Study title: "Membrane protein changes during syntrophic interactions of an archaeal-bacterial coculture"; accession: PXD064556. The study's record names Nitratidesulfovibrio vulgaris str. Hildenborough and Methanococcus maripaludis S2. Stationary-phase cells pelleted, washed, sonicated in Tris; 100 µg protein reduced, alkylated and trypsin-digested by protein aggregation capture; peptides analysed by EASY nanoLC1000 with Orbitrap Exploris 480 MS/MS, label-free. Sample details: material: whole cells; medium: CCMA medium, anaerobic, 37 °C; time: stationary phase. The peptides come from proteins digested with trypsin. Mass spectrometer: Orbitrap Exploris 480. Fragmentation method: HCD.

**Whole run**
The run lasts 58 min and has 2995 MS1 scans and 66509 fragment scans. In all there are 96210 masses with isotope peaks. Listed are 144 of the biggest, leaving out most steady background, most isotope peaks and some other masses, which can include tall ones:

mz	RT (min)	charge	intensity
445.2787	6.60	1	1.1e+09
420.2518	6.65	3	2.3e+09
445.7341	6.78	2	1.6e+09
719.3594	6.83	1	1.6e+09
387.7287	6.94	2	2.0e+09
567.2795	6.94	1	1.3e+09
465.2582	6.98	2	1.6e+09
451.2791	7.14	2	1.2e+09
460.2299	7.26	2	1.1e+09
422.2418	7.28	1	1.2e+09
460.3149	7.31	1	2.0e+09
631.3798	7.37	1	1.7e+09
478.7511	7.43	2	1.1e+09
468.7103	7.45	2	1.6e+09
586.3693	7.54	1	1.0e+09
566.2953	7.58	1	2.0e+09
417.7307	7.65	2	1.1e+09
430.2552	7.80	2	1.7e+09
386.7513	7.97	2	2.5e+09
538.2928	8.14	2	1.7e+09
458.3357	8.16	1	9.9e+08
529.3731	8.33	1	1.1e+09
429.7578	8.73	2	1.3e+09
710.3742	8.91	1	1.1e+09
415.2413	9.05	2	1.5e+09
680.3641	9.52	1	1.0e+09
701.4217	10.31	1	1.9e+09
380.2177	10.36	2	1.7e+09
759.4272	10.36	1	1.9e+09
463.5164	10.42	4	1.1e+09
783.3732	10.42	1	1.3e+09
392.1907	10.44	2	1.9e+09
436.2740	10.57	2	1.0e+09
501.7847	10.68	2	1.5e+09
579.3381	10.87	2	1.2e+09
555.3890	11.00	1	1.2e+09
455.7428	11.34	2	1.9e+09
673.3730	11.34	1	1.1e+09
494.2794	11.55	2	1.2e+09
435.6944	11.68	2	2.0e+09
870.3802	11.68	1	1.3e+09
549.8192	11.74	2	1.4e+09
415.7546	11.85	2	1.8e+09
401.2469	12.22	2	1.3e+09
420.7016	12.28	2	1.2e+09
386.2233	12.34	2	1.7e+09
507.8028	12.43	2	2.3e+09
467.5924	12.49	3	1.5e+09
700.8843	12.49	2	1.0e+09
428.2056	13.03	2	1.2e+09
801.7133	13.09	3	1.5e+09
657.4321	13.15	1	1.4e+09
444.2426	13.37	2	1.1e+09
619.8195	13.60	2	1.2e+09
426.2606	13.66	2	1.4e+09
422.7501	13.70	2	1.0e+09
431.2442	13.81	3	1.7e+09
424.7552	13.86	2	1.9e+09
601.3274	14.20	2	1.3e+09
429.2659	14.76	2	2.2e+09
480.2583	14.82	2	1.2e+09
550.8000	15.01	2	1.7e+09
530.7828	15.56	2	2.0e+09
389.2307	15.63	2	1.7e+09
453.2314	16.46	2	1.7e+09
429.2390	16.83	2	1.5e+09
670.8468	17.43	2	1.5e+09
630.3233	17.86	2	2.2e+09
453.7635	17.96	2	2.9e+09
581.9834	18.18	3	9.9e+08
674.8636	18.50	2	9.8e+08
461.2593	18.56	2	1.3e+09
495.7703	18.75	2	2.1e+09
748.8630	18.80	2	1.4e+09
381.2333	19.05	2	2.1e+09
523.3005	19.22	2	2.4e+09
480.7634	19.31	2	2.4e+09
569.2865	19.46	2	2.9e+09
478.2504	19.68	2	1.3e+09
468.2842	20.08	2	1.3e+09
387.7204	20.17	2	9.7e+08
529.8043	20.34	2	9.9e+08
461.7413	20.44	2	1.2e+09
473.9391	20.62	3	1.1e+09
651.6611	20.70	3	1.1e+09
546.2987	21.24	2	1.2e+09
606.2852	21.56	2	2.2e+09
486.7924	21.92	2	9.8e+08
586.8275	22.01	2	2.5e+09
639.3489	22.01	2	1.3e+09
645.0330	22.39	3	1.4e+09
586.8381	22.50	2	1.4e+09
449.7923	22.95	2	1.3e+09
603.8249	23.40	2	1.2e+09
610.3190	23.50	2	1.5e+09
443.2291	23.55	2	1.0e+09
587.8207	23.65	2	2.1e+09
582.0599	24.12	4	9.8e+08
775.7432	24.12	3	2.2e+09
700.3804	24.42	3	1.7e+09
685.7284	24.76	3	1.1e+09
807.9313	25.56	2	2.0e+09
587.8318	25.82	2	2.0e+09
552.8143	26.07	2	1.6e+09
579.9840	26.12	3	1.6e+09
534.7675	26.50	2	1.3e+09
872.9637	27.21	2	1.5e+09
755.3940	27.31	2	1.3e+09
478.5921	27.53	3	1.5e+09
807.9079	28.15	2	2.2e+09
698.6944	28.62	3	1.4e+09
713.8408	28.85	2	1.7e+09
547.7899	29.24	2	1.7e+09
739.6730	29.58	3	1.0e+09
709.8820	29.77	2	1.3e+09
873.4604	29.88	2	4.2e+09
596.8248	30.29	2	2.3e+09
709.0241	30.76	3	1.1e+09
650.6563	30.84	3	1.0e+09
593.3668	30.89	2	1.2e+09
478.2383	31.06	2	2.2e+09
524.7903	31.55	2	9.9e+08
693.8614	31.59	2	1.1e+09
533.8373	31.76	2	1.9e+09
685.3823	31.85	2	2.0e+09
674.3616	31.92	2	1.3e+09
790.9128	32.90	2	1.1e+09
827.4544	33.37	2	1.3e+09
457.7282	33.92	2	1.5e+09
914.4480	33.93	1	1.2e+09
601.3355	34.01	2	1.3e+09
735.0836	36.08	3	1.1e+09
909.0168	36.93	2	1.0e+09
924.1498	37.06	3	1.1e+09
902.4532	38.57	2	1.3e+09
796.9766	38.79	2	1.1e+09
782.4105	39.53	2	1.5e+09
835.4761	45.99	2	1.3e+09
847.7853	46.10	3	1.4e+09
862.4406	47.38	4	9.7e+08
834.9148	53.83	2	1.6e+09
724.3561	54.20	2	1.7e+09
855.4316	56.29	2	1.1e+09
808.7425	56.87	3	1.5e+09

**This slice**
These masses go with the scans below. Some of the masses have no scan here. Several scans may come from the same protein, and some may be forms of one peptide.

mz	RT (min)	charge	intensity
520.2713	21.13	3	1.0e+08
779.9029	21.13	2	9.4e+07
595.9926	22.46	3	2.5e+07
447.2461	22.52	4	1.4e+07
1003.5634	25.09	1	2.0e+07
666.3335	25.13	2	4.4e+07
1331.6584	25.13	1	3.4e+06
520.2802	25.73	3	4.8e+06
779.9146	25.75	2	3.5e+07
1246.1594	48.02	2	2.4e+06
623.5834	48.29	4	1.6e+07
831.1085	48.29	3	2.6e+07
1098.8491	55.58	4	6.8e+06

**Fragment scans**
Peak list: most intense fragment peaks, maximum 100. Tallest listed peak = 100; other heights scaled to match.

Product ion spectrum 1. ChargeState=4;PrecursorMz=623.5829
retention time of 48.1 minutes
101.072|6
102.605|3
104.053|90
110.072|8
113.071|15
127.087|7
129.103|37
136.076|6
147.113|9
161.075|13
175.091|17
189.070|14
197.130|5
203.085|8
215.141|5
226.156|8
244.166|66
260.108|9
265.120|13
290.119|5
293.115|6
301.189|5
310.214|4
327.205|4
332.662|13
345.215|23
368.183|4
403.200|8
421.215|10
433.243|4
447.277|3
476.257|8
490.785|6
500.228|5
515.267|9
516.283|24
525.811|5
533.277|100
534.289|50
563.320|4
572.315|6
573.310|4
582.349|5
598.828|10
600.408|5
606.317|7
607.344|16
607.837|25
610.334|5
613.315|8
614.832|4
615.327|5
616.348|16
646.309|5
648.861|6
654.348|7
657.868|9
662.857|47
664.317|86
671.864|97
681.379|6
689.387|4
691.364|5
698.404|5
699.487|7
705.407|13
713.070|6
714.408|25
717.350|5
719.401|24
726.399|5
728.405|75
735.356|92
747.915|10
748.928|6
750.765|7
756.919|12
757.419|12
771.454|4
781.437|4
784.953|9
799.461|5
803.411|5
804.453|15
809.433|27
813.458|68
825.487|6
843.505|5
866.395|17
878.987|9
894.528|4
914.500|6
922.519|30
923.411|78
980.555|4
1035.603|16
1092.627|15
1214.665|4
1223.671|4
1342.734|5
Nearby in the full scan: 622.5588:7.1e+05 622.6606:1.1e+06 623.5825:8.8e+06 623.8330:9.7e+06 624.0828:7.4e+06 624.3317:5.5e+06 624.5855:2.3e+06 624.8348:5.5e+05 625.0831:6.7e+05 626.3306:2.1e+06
Fragment annotation: {"101.072": "imm Q", "104.053": "imm M", "110.072": "imm H", "129.103": "y1-H2O+", "136.076": "imm Y", "147.113": "y1+", "161.075": "internal GM-CO", "175.091": "internal MA-CO", "189.070": "internal GM", "197.130": "internal PV", "203.085": "internal MA", "226.156": "y2-H2O+", "244.166": "y2+", "260.108": "internal GMA", "265.120": "a2+", "290.119": "internal GMT", "293.115": "b2+", "310.214": "internal LPV", "327.205": "y3-H2O+", "332.662": "y6++", "345.215": "y3+", "368.183": "y7++", "403.200": "b3-H2O+", "421.215": "b3+", "476.257": "y4+", "490.785": "b8++", "500.228": "internal HYAQ", "515.267": "y5-H2O+", "516.283": "b4-H2O+", "533.277": "y5+", "534.289": "b4+", "572.315": "b9++", "598.828": "b10-H2O++", "607.837": "b10++", "610.334": "internal PVIHY", "646.309": "y6-H2O+", "662.857": "b11-H2O++", "664.317": "y6+", "671.864": "b11++", "681.379": "internal PVIHYA", "717.350": "y7-H2O+", "719.401": "b12-H2O++", "728.405": "b12++", "735.356": "y7+", "784.953": "b13++", "804.453": "b14-H2O++", "813.458": "b14++", "825.487": "b7-H2O+", "843.505": "b7+", "866.395": "y8+", "878.987": "b15++", "914.500": "b16++", "923.411": "y9+", "980.555": "b8+", "1214.665": "b10+", "1342.734": "b11+"}
Rank 1: EYKLPVIHYAQLLGMAMGMTPK (confident, 99%)
From: H(2)/formate:CoB-CoM heterodisulfide,ferredoxin reductase subunit B1 (hdrB1, Q6LY38, Methanococcus maripaludis)

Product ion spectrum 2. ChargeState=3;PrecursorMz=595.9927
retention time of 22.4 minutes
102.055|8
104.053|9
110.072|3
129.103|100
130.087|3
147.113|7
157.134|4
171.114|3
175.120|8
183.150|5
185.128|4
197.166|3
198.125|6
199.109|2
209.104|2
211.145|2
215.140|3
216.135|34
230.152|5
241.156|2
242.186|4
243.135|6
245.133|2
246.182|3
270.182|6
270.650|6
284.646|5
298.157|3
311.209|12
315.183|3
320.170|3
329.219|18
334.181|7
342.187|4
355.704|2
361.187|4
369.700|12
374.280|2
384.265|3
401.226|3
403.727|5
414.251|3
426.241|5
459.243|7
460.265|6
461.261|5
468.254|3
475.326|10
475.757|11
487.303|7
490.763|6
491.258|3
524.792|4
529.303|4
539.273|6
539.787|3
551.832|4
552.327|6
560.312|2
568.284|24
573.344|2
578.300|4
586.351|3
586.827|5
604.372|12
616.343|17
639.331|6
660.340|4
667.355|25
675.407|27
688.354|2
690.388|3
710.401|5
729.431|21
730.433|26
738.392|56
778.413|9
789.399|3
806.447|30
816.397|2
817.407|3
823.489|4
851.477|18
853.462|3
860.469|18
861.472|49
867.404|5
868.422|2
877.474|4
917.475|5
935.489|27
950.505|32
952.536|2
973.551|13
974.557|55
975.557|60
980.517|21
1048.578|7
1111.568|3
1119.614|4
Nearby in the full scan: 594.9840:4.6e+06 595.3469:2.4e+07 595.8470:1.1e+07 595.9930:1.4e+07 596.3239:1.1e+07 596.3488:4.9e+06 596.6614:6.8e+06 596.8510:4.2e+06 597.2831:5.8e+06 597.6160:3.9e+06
Fragment annotation: {"102.055": "imm E", "104.053": "imm M", "129.103": "y1-H2O+", "130.087": "y1-NH3+", "147.113": "y1+", "246.182": "y2+", "284.646": "b5++", "334.181": "b6++", "342.187": "b3+", "361.187": "b7-NH3++", "369.700": "b7++", "374.280": "y3+", "403.727": "y7++", "426.241": "b8++", "459.243": "y8-H2O++", "475.326": "y4+", "490.763": "b9++", "524.792": "y9++", "560.312": "y10++", "568.284": "b5+", "604.372": "y5+", "667.355": "b6+", "675.407": "y6+", "710.401": "a7+", "738.392": "b7+", "806.447": "y7+", "851.477": "b8+", "917.475": "y8-H2O+", "935.489": "y8+", "980.517": "b9+", "1048.578": "y9+", "1111.568": "b10+", "1119.614": "y10+"}
Rank 1: ARNPEVALEMAETKVK (confident, 99%)
From: H(2)/formate:CoB-CoM heterodisulfide,ferredoxin reductase subunit B1 (hdrB1, Q6LY38, Methanococcus maripaludis)
Looks chimeric with: SKLMIEQALR (2+, m/z 594.85): y1+ 175.120, b2+ 216.135, b3+ 329.219, y4+ 487.303, b5+ 573.344, y5+ 616.343, y6+ 729.431, y7+ 860.469, y8+ 973.551

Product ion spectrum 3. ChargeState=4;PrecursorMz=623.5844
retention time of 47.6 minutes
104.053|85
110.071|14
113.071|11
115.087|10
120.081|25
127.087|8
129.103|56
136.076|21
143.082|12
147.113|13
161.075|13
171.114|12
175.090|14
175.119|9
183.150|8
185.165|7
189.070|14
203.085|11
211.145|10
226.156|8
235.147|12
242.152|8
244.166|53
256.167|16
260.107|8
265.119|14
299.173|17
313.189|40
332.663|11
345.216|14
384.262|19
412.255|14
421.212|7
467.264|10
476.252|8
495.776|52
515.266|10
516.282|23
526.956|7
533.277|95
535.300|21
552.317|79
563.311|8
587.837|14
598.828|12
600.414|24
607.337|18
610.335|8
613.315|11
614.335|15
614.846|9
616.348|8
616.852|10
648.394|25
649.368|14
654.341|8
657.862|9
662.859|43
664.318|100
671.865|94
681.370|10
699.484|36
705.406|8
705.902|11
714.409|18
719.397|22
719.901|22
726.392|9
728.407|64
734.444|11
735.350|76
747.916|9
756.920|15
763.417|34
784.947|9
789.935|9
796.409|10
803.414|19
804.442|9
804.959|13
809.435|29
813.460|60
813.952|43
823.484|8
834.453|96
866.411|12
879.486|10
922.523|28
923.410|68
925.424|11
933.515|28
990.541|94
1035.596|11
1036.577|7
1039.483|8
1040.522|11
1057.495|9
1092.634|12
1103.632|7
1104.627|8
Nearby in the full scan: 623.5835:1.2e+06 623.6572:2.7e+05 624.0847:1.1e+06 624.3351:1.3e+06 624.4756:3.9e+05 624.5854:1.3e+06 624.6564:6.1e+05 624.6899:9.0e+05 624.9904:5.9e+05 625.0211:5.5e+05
The same precursor as scan 1. Shared peaks include that scan's y2+, y3+, y4+, y5+, y6+, y6++, y7+ and y9+.
Fragment annotation: {"104.053": "imm M", "110.071": "imm H", "129.103": "y1-H2O+", "136.076": "imm Y", "147.113": "y1+", "161.075": "internal GM-CO", "171.114": "internal LG", "175.090": "internal MA-CO", "183.150": "internal LP-CO", "189.070": "internal GM", "203.085": "internal MA", "211.145": "internal LP", "226.156": "y2-H2O+", "242.152": "internal QL", "244.166": "y2+", "260.107": "internal GMA", "265.119": "a2+", "313.189": "internal AQL", "332.663": "y6++", "345.216": "y3+", "412.255": "internal QLLG", "421.212": "b3+", "476.252": "y4+", "515.266": "y5-H2O+", "516.282": "b4-H2O+", "533.277": "y5+", "563.311": "b9-H2O++", "598.828": "b10-H2O++", "610.335": "internal PVIHY", "662.859": "b11-H2O++", "664.318": "y6+", "671.865": "b11++", "681.370": "internal PVIHYA", "719.397": "b12-H2O++", "719.901": "b12-H2O++ iso1", "728.407": "b12++", "735.350": "y7+", "784.947": "b13++", "813.460": "b14++", "923.410": "y9+"}
Rank 1: EYKLPVIHYAQLLGMAMGMTPK (confident, 99%)
From: H(2)/formate:CoB-CoM heterodisulfide,ferredoxin reductase subunit B1 (hdrB1, Q6LY38, Methanococcus maripaludis)

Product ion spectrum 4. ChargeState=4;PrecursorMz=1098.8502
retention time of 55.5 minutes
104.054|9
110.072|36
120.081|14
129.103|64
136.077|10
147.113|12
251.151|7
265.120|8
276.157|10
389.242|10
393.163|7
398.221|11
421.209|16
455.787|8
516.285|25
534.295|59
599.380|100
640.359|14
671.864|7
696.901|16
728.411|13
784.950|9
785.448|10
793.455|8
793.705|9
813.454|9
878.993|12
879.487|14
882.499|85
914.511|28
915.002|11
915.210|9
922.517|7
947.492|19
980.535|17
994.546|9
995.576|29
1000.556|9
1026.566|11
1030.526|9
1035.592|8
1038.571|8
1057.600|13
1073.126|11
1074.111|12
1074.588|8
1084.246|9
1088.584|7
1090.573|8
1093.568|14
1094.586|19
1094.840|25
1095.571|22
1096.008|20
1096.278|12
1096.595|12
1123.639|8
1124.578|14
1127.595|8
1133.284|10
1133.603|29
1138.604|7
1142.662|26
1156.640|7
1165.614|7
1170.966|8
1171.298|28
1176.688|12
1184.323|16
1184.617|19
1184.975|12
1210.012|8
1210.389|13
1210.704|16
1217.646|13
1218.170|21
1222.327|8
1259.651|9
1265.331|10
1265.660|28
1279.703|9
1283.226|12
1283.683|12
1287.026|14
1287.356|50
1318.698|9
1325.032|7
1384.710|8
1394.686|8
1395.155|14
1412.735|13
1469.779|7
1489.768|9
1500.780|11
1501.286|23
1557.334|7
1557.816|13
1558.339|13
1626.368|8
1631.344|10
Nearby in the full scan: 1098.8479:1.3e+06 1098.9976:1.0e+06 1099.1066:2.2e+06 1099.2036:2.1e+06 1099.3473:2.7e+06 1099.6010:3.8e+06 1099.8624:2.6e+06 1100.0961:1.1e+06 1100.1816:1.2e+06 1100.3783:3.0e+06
Relative to scan 3, the neutral mass is about 1901.06 Da heavier. Shared peaks include scan 3's b3+, b11++, b12++, b13++, b14++ and y1+.
Fragment annotation: {"104.054": "imm M", "110.072": "imm H", "120.081": "imm F", "129.103": "y1-H2O+", "136.077": "imm Y", "147.113": "y1+", "251.151": "internal IH", "265.120": "a2+", "276.157": "y2+", "389.242": "y3+", "398.221": "internal LHF", "421.209": "b3+", "516.285": "b4-H2O+", "534.295": "b4+", "599.380": "y5+", "640.359": "y11++", "671.864": "b11++", "696.901": "y12++", "728.411": "b12++", "784.950": "b13++", "785.448": "y7+", "813.454": "b14++", "878.993": "b15++", "879.487": "y24+++", "882.499": "y8+", "914.511": "b16++", "995.576": "y9+", "1038.571": "b28+++", "1073.126": "y19++", "1084.246": "b29+++", "1094.586": "precursor-NH3++++", "1094.840": "precursor-NH3++++ iso1", "1123.639": "y20++", "1124.578": "b20++", "1142.662": "y10+", "1170.966": "b31+++", "1171.298": "b31+++ iso1", "1217.646": "y22++", "1265.331": "b34+++", "1265.660": "b34+++ iso1", "1279.703": "y11+", "1287.026": "y35+++", "1287.356": "y35+++ iso1", "1318.698": "y24++", "1412.735": "y26++", "1500.780": "b27++", "1501.286": "b27++ iso1", "1557.334": "b28++"}
Rank 1: EYKLPVIHYAQLLGMAMGMTPKEVALDLHFIPADPLLEK (fairly confident, 90%)
From: H(2)/formate:CoB-CoM heterodisulfide,ferredoxin reductase subunit B1 (hdrB1, Q6LY38, Methanococcus maripaludis)

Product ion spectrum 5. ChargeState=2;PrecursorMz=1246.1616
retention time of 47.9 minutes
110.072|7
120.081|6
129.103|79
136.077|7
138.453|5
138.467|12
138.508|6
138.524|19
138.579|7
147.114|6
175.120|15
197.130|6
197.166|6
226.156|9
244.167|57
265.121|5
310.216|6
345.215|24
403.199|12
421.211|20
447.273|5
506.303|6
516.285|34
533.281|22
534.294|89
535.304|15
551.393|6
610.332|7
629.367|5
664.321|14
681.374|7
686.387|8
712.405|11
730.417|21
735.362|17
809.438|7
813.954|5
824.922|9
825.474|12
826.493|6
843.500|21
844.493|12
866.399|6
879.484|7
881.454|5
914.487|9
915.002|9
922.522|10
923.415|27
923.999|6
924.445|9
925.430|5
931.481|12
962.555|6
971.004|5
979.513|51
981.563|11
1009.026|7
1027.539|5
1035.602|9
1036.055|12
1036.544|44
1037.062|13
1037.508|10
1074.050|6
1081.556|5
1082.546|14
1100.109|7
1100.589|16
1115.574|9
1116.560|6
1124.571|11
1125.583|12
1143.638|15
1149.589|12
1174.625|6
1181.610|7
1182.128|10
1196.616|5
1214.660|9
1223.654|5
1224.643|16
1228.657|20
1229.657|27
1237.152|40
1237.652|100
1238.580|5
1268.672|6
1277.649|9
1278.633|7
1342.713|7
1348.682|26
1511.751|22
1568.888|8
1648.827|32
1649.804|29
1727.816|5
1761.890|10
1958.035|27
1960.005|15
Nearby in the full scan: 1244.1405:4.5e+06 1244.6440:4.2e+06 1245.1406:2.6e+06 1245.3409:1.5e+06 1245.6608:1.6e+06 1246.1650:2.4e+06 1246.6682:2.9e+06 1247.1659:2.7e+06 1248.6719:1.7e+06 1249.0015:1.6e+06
Same neutral mass as scan 3, at another charge and at about the same time. The peaks in common include scan 3's b3+, y1+, y2+, y3+, y5+, y6+, y7+ and y9+.
Fragment annotation: {"110.072": "imm H", "129.103": "y1-H2O+", "136.077": "imm Y", "147.114": "y1+", "197.130": "internal PV", "226.156": "y2-H2O+", "244.167": "y2+", "265.121": "a2+", "310.216": "internal LPV", "345.215": "y3+", "403.199": "b3-H2O+", "421.211": "b3+", "447.273": "internal PVIH", "506.303": "a4+", "516.285": "b4-H2O+", "533.281": "y5+", "534.294": "b4+", "664.321": "y6+", "681.374": "internal PVIHYA", "712.405": "b6-H2O+", "730.417": "b6+", "735.362": "y7+", "824.922": "y15++", "843.500": "b7+", "866.399": "y8+", "881.454": "y16++", "914.487": "b16++", "923.415": "y9+", "962.555": "b8-H2O+", "971.004": "b17-H2O++", "979.513": "y18++", "1027.539": "y19-NH3++", "1036.055": "y19++", "1074.050": "b19++", "1100.109": "y20++", "1115.574": "b20-H2O++", "1124.571": "b20++", "1143.638": "b9+", "1149.589": "y11+", "1214.660": "b10+", "1237.152": "precursor-H2O++", "1237.652": "precursor-NH3++", "1277.649": "y12+", "1342.713": "b11+", "1348.682": "y13+", "1511.751": "y14+", "1568.888": "b13+", "1648.827": "y15+", "1761.890": "y16+", "1958.035": "y18+"}
Rank 1: EYKLPVIHYAQLLGMAMGMTPK (confident, 99%)
From: H(2)/formate:CoB-CoM heterodisulfide,ferredoxin reductase subunit B1 (hdrB1, Q6LY38, Methanococcus maripaludis)

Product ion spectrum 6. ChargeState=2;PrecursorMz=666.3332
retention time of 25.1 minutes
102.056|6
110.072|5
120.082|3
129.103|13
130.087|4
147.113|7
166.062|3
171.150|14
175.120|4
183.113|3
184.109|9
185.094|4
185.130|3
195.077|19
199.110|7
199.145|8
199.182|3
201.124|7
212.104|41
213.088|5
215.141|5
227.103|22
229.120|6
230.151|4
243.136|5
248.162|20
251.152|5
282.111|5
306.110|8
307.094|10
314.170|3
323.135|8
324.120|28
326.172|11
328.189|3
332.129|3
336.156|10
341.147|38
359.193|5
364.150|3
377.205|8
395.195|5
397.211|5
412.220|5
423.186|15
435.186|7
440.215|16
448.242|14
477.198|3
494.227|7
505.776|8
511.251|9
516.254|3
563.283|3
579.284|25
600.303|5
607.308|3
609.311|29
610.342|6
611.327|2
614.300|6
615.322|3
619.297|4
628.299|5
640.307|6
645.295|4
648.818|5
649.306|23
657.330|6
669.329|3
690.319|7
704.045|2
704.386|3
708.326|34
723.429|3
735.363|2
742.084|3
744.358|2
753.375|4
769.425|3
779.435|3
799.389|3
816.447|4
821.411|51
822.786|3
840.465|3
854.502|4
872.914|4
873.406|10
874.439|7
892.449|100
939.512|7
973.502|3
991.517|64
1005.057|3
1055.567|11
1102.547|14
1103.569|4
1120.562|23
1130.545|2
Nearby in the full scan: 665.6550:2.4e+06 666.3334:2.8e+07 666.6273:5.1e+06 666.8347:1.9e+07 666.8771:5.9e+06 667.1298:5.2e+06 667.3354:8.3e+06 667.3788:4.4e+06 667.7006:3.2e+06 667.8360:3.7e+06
Fragment annotation: {"102.056": "imm E", "129.103": "y1-H2O+", "130.087": "y1-NH3+", "147.113": "y1+", "184.109": "a2+", "185.130": "internal AL", "195.077": "b2-NH3+", "199.110": "internal PE-CO", "201.124": "internal EV-CO", "212.104": "b2+", "215.141": "internal LE-CO", "227.103": "internal PE", "229.120": "internal EV", "230.151": "y2-H2O+", "243.136": "internal LE", "248.162": "y2+", "314.170": "internal ALE", "323.135": "b3-H2O+", "324.120": "b3-NH3+", "326.172": "internal PEV", "332.129": "internal EMA", "341.147": "b3+", "359.193": "y3-H2O+", "377.205": "y3+", "397.211": "internal PEVA", "412.220": "a4+", "423.186": "b4-NH3+", "440.215": "b4+", "448.242": "y4+", "494.227": "b5-NH3+", "511.251": "b5+", "579.284": "y5+", "600.303": "y11-H2O++", "607.308": "b6-NH3+", "609.311": "y11++", "657.330": "precursor-H2O++", "690.319": "y6-H2O+", "708.326": "y6+", "753.375": "b7+", "821.411": "y7+", "874.439": "y8-H2O+", "892.449": "y8+", "973.502": "y9-H2O+", "991.517": "y9+", "1102.547": "y10-H2O+", "1120.562": "y10+"}
Rank 1: NPEVALEMAETK (confident, 99%)
From: H(2)/formate:CoB-CoM heterodisulfide,ferredoxin reductase subunit B1 (hdrB1, Q6LY38, Methanococcus maripaludis)

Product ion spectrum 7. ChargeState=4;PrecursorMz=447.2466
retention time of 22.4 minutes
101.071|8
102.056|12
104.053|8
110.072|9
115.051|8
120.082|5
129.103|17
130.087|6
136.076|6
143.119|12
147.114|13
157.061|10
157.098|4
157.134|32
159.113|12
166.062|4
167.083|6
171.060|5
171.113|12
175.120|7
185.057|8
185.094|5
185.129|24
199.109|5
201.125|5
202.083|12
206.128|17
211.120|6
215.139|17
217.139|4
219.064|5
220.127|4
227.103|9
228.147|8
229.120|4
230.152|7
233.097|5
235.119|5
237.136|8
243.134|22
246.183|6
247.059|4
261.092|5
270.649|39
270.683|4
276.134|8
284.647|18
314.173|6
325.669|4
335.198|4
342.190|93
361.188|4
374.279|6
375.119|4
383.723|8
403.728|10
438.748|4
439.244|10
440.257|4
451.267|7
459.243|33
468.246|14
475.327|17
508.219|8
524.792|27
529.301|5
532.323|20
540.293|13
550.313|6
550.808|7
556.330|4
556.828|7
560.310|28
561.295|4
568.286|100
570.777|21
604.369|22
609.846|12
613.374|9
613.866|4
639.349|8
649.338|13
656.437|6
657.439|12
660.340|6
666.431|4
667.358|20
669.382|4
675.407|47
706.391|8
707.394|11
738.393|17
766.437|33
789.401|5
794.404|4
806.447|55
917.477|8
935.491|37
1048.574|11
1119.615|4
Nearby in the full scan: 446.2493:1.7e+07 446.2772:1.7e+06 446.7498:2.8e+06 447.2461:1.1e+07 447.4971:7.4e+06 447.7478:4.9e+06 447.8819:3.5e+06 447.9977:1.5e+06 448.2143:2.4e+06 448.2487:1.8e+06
The same neutral mass as scan 2, in a different charge state and at about the same time. Recurring here: scan 2's y6+, y7+, y7++, y8+, y9+, y9++, y10+ and y10++.
Fragment annotation: {"102.056": "imm E", "104.053": "imm M", "129.103": "y1-H2O+", "130.087": "y1-NH3+", "143.119": "internal VA-CO", "147.114": "y1+", "157.134": "internal AL-CO", "159.113": "y4+++", "171.113": "internal VA", "185.129": "internal AL", "199.109": "internal PE-CO", "201.125": "internal EV-CO", "211.120": "b2-NH3+", "215.139": "internal LE-CO", "220.127": "b4++", "227.103": "internal PE", "228.147": "b2+", "229.120": "internal EV", "230.152": "internal TK", "233.097": "internal EM-CO", "243.134": "internal LE", "246.183": "y2+", "261.092": "internal EM", "276.134": "b5-NH3++", "284.647": "b5++", "314.173": "internal ALE", "325.669": "b6-NH3++", "342.190": "b3+", "361.188": "b7-NH3++", "374.279": "y3+", "403.728": "y7++", "439.244": "b4+", "459.243": "y8-H2O++", "468.246": "y8++", "475.327": "y4+", "524.792": "y9++", "540.293": "a5+", "560.310": "y10++", "568.286": "b5+", "604.369": "y5+", "609.846": "y11++", "667.358": "b6+", "675.407": "y6+", "738.393": "b7+", "806.447": "y7+", "917.477": "y8-H2O+", "935.491": "y8+", "1048.574": "y9+", "1119.615": "y10+"}
Rank 1: ARNPEVALEMAETKVK (confident, 99%)
From: H(2)/formate:CoB-CoM heterodisulfide,ferredoxin reductase subunit B1 (hdrB1, Q6LY38, Methanococcus maripaludis)

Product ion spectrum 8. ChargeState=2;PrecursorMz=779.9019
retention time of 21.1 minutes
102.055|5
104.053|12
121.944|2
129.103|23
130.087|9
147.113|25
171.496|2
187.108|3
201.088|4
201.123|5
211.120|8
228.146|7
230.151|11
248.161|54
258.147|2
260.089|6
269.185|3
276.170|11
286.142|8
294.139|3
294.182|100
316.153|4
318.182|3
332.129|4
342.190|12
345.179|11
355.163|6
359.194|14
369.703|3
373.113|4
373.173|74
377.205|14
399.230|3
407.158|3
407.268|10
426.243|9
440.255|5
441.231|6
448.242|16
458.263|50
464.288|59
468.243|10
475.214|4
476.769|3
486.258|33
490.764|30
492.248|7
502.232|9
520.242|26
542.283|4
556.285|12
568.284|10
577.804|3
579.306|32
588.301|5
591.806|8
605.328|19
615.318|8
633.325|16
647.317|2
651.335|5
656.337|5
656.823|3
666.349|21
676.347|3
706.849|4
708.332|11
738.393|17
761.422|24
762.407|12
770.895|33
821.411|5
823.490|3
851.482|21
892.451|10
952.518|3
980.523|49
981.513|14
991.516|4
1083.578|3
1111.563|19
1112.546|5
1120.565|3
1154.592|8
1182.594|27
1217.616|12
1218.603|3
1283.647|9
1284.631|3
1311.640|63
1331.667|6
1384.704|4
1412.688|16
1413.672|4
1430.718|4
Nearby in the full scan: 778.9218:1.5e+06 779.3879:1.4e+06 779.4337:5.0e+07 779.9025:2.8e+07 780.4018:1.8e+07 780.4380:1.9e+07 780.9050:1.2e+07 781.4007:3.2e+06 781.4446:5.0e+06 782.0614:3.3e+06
Against scan 6, this peptide measures about 227.14 Da heavier. The peaks in common include that scan's y2+, y3+, y4+, y6+, y7+, y8+, y9+ and y10+. Shifted by that mass: scan 6's b3+ to 568.284 (b5+ here), b5+ to 738.393 (b7+ here), b7+ to 980.523 (b9+ here).
Fragment annotation: {"102.055": "imm E", "104.053": "imm M", "129.103": "y1-H2O+", "130.087": "y1-NH3+", "147.113": "y1+", "201.088": "internal AE", "211.120": "b2-NH3+", "228.146": "b2+", "230.151": "y2-H2O+", "248.161": "y2+", "332.129": "internal EMA", "342.190": "b3+", "359.194": "y3-H2O+", "369.703": "b7++", "377.205": "y3+", "426.243": "b8++", "448.242": "y4+", "490.764": "b9++", "556.285": "b10++", "568.284": "b5+", "591.806": "b11++", "647.317": "b12-H2O++", "706.849": "b13++", "708.332": "y6+", "738.393": "b7+", "770.895": "precursor-H2O++", "821.411": "y7+", "851.482": "b8+", "892.451": "y8+", "980.523": "b9+", "991.516": "y9+", "1111.563": "b10+", "1120.565": "y10+", "1182.594": "b11+", "1217.616": "y11+", "1283.647": "a12+", "1311.640": "b12+", "1331.667": "y12+", "1384.704": "a13+", "1412.688": "b13+"}
Rank 1: ARNPEVALEMAETK (confident, 99%)
From: H(2)/formate:CoB-CoM heterodisulfide,ferredoxin reductase subunit B1 (hdrB1, Q6LY38, Methanococcus maripaludis)

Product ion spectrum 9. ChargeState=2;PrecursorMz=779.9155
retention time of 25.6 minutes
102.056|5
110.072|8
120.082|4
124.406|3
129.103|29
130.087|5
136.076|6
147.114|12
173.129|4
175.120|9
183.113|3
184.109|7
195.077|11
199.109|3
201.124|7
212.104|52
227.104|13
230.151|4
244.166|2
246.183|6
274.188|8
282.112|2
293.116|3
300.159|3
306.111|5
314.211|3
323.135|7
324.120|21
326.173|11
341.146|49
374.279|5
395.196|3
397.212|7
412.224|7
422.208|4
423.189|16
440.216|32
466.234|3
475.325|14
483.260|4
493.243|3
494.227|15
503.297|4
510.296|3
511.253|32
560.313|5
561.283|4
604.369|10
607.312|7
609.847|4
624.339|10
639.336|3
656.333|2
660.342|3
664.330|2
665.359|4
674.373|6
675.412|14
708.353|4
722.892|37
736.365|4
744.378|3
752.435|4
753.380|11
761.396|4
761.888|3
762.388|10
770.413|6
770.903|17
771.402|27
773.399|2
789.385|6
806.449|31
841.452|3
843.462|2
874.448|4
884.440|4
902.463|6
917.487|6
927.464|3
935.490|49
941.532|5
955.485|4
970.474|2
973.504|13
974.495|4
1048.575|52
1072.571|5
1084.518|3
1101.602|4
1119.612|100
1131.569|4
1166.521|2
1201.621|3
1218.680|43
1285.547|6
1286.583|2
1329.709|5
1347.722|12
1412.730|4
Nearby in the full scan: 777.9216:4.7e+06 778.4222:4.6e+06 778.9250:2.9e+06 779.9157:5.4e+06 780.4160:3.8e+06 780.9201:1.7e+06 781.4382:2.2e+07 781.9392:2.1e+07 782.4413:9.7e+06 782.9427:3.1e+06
Compared with scan 2, this peptide measures about 227.14 Da lighter. Shared peaks include scan 2's y4+, y5+, y6+, y7+, y8+, y9+, y10+ and y10++. Shifted by that mass: scan 2's b5+ to 341.146 (b3+ here), b6+ to 440.216 (b4+ here), b7+ to 511.253 (b5+ here), b8+ to 624.339 (b6+ here), b9+ to 753.380 (b7+ here).
Fragment annotation: {"102.056": "imm E", "129.103": "y1-H2O+", "130.087": "y1-NH3+", "147.114": "y1+", "184.109": "a2+", "195.077": "b2-NH3+", "199.109": "internal PE-CO", "212.104": "b2+", "227.104": "internal PE", "230.151": "internal TK", "246.183": "y2+", "300.159": "internal EVA", "323.135": "b3-H2O+", "324.120": "b3-NH3+", "326.173": "internal PEV", "341.146": "b3+", "374.279": "y3+", "397.212": "internal PEVA", "422.208": "b4-H2O+", "423.189": "b4-NH3+", "440.216": "b4+", "475.325": "y4+", "483.260": "a5+", "493.243": "b5-H2O+", "494.227": "b5-NH3+", "510.296": "internal PEVAL", "511.253": "b5+", "560.313": "y10++", "604.369": "y5+", "607.312": "b6-NH3+", "609.847": "y11++", "624.339": "b6+", "639.336": "internal PEVALE", "665.359": "y12-H2O++", "674.373": "y12++", "675.412": "y6+", "722.892": "y13++", "753.380": "b7+", "770.903": "precursor-H2O++", "771.402": "precursor-NH3++", "806.449": "y7+", "917.487": "y8-H2O+", "935.490": "y8+", "1048.575": "y9+", "1101.602": "y10-H2O+", "1119.612": "y10+", "1218.680": "y11+", "1329.709": "y12-H2O+", "1347.722": "y12+"}
Rank 1: NPEVALEMAETKVK (confident, 99%)
From: H(2)/formate:CoB-CoM heterodisulfide,ferredoxin reductase subunit B1 (hdrB1, Q6LY38, Methanococcus maripaludis)

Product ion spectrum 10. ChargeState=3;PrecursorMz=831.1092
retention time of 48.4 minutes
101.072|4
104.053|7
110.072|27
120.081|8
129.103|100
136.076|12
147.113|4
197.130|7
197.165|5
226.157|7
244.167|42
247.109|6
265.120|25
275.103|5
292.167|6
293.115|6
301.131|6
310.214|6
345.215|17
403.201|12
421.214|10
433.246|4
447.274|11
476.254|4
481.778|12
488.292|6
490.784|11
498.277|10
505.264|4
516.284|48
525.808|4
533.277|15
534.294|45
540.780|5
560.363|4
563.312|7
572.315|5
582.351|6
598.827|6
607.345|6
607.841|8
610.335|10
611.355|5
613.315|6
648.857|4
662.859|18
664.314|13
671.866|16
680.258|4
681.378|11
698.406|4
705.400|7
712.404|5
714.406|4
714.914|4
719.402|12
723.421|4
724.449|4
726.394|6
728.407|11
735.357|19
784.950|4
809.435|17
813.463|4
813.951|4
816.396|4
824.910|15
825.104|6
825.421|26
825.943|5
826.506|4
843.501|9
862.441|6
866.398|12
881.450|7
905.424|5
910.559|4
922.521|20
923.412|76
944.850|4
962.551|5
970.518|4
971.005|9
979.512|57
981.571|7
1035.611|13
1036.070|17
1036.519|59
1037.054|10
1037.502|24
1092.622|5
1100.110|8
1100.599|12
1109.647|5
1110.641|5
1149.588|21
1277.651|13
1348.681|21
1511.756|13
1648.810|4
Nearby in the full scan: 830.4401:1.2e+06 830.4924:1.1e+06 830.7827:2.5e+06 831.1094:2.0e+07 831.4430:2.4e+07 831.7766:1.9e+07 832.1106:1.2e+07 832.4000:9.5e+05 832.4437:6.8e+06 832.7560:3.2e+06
Same neutral mass as scan 3, at another charge. Shared peaks include that scan's y1+, y2+, y3+, y4+, y5+, y6+, y7+ and y9+.
Fragment annotation: {"101.072": "imm Q", "104.053": "imm M", "110.072": "imm H", "129.103": "y1-H2O+", "136.076": "imm Y", "147.113": "y1+", "197.130": "internal PV", "226.157": "y2-H2O+", "244.167": "y2+", "265.120": "a2+", "275.103": "b2-H2O+", "292.167": "internal YK", "293.115": "b2+", "301.131": "internal HY", "310.214": "internal LPV", "345.215": "y3+", "403.201": "b3-H2O+", "421.214": "b3+", "447.274": "internal PVIH", "476.254": "y4+", "481.778": "b8-H2O++", "490.784": "b8++", "516.284": "b4-H2O+", "533.277": "y5+", "534.294": "b4+", "563.312": "b9-H2O++", "572.315": "b9++", "598.827": "b10-H2O++", "607.841": "b10++", "610.335": "internal PVIHY", "662.859": "b11-H2O++", "664.314": "y6+", "671.866": "b11++", "681.378": "internal PVIHYA", "712.404": "b6-H2O+", "719.402": "b12-H2O++", "728.407": "b12++", "735.357": "y7+", "784.950": "b13++", "813.463": "b14++", "816.396": "y15-NH3++", "824.910": "y15++", "825.104": "precursor-H2O+++", "825.421": "precursor-NH3+++", "843.501": "b7+", "866.398": "y8+", "881.450": "y16++", "923.412": "y9+", "962.551": "b8-H2O+", "970.518": "y18-H2O++", "971.005": "b17-H2O++", "979.512": "y18++", "1100.110": "y20++", "1149.588": "y11+", "1277.651": "y12+", "1348.681": "y13+", "1511.756": "y14+", "1648.810": "y15+"}
Rank 1: EYKLPVIHYAQLLGMAMGMTPK (confident, 99%)
From: H(2)/formate:CoB-CoM heterodisulfide,ferredoxin reductase subunit B1 (hdrB1, Q6LY38, Methanococcus maripaludis)

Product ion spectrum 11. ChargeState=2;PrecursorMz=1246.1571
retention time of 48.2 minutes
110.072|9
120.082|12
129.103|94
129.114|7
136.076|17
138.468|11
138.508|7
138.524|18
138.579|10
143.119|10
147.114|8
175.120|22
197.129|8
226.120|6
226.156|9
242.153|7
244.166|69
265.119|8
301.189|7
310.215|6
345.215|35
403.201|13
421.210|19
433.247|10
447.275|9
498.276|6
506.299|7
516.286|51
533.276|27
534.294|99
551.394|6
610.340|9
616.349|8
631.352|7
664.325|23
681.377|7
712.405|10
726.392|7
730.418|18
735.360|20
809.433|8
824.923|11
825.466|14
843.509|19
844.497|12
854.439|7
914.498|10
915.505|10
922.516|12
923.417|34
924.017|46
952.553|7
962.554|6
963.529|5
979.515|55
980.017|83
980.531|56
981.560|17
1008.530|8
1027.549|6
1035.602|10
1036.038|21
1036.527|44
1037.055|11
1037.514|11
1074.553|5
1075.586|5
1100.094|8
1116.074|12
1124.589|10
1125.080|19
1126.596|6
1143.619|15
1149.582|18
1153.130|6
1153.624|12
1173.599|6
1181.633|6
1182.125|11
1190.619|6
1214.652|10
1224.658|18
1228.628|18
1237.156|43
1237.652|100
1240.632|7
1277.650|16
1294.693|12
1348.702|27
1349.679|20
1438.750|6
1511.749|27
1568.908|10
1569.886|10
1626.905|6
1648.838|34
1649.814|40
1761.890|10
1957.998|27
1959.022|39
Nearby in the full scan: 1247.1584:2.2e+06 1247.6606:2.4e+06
Same neutral mass as scan 1, at another charge and at about the same time. Shared peaks include that scan's b16++, y1+, y2+, y3+, y5+, y6+, y7+ and y9+.
Fragment annotation: {"110.072": "imm H", "129.103": "y1-H2O+", "136.076": "imm Y", "147.114": "y1+", "197.129": "internal PV", "226.156": "y2-H2O+", "242.153": "internal QL", "244.166": "y2+", "265.119": "a2+", "310.215": "internal LPV", "345.215": "y3+", "403.201": "b3-H2O+", "421.210": "b3+", "447.275": "internal PVIH", "506.299": "a4+", "516.286": "b4-H2O+", "533.276": "y5+", "534.294": "b4+", "610.340": "internal PVIHY", "631.352": "b5+", "664.325": "y6+", "681.377": "internal PVIHYA", "712.405": "b6-H2O+", "730.418": "b6+", "735.360": "y7+", "843.509": "b7+", "914.498": "b16++", "923.417": "y9+", "962.554": "b8-H2O+", "963.529": "b8-NH3+", "979.515": "y18++", "980.017": "b17++", "1008.530": "b18++", "1027.549": "y19-NH3++", "1036.038": "y19++", "1100.094": "y20++", "1116.074": "b20-NH3++", "1124.589": "b20++", "1126.596": "b9-NH3+", "1143.619": "b9+", "1149.582": "y11+", "1181.633": "y21++", "1182.125": "y21++ iso1", "1214.652": "b10+", "1237.156": "precursor-H2O++", "1237.652": "precursor-NH3++", "1277.650": "y12+", "1348.702": "y13+", "1438.750": "b12-NH3+", "1511.749": "y14+", "1568.908": "b13+", "1761.890": "y16+", "1957.998": "y18+", "1959.022": "b17+"}
Rank 1: EYKLPVIHYAQLLGMAMGMTPK (confident, 99%)
From: H(2)/formate:CoB-CoM heterodisulfide,ferredoxin reductase subunit B1 (hdrB1, Q6LY38, Methanococcus maripaludis)

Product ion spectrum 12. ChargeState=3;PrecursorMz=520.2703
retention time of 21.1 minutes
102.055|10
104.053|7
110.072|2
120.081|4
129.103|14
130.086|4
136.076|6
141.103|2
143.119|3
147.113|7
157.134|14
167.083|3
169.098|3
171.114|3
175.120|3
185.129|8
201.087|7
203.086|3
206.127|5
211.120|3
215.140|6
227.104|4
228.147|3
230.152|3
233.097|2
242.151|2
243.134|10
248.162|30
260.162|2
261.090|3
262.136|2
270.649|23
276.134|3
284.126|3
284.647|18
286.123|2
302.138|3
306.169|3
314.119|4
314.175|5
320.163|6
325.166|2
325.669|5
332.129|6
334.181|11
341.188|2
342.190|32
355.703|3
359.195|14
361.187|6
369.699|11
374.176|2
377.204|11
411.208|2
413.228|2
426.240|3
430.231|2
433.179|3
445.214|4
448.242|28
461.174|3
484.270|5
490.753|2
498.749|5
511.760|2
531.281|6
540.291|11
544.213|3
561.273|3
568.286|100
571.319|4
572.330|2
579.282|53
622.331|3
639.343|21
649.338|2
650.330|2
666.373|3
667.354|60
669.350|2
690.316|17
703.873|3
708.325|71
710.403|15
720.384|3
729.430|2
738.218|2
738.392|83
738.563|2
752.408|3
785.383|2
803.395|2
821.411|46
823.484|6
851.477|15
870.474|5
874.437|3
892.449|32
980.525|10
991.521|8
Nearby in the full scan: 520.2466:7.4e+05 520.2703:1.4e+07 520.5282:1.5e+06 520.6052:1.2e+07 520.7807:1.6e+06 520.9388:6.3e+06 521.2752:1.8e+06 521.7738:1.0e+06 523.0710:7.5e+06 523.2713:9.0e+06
Same neutral mass as scan 8, in a different charge state and at about the same time. Shared peaks include that scan's y1+, y2+, y3+, y4+, y6+, y7+, y8+ and y9+.
Fragment annotation: {"102.055": "imm E", "104.053": "imm M", "129.103": "y1-H2O+", "130.086": "y1-NH3+", "143.119": "internal VA-CO", "147.113": "y1+", "157.134": "internal AL-CO", "171.114": "internal VA", "185.129": "internal AL", "201.087": "internal AE", "203.086": "internal MA", "211.120": "b2-NH3+", "215.140": "internal LE-CO", "227.104": "internal PE", "228.147": "b2+", "230.152": "y2-H2O+", "233.097": "internal EM-CO", "243.134": "internal LE", "248.162": "y2+", "261.090": "internal EM", "276.134": "b5-NH3++", "284.126": "internal AET-H2O", "284.647": "b5++", "302.138": "internal AET", "314.119": "internal EMA-H2O", "325.166": "b3-NH3+", "325.669": "b6-NH3++", "332.129": "internal EMA", "334.181": "b6++", "342.190": "b3+", "359.195": "y3-H2O+", "361.187": "b7-NH3++", "369.699": "b7++", "374.176": "internal LEM", "377.204": "y3+", "411.208": "y7++", "426.240": "b8++", "430.231": "y4-H2O+", "433.179": "internal MAET", "445.214": "internal ALEM", "448.242": "y4+", "461.174": "internal EMAE", "540.291": "a5+", "561.273": "y5-H2O+", "568.286": "b5+", "579.282": "y5+", "649.338": "b6-H2O+", "650.330": "b6-NH3+", "667.354": "b6+", "690.316": "y6-H2O+", "708.325": "y6+", "720.384": "b7-H2O+", "738.392": "b7+", "803.395": "y7-H2O+", "821.411": "y7+", "823.484": "a8+", "851.477": "b8+", "874.437": "y8-H2O+", "892.449": "y8+", "980.525": "b9+", "991.521": "y9+"}
Rank 1: ARNPEVALEMAETK (confident, 99%)
From: H(2)/formate:CoB-CoM heterodisulfide,ferredoxin reductase subunit B1 (hdrB1, Q6LY38, Methanococcus maripaludis)

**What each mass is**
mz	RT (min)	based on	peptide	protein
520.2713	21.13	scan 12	ARNPEVALEMAETK	hdrB1
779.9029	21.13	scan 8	ARNPEVALEMAETK	hdrB1
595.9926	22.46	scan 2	ARNPEVALEMAETKVK	hdrB1
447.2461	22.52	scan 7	ARNPEVALEMAETKVK	hdrB1
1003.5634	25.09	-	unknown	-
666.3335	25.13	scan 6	NPEVALEMAETK	hdrB1
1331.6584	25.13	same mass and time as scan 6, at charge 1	NPEVALEMAETK	hdrB1
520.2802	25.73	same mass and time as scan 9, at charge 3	NPEVALEMAETKVK	hdrB1
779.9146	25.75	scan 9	NPEVALEMAETKVK	hdrB1
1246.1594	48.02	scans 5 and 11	EYKLPVIHYAQLLGMAMGMTPK	hdrB1
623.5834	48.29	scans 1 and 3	EYKLPVIHYAQLLGMAMGMTPK	hdrB1
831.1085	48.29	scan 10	EYKLPVIHYAQLLGMAMGMTPK	hdrB1
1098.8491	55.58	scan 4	EYKLPVIHYAQLLGMAMGMTPKEVALDLHFIPADPLLEK	hdrB1

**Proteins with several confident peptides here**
- Scans 1, 2, 3, 4, 5, 6, 7, 8, 9, 10, 11 and 12: 6 peptides of H(2)/formate:CoB-CoM heterodisulfide,ferredoxin reductase subunit B1 (hdrB1, Q6LY38, Methanococcus maripaludis). These scans cover residues 207-222 and 257-295 of its 301 residues.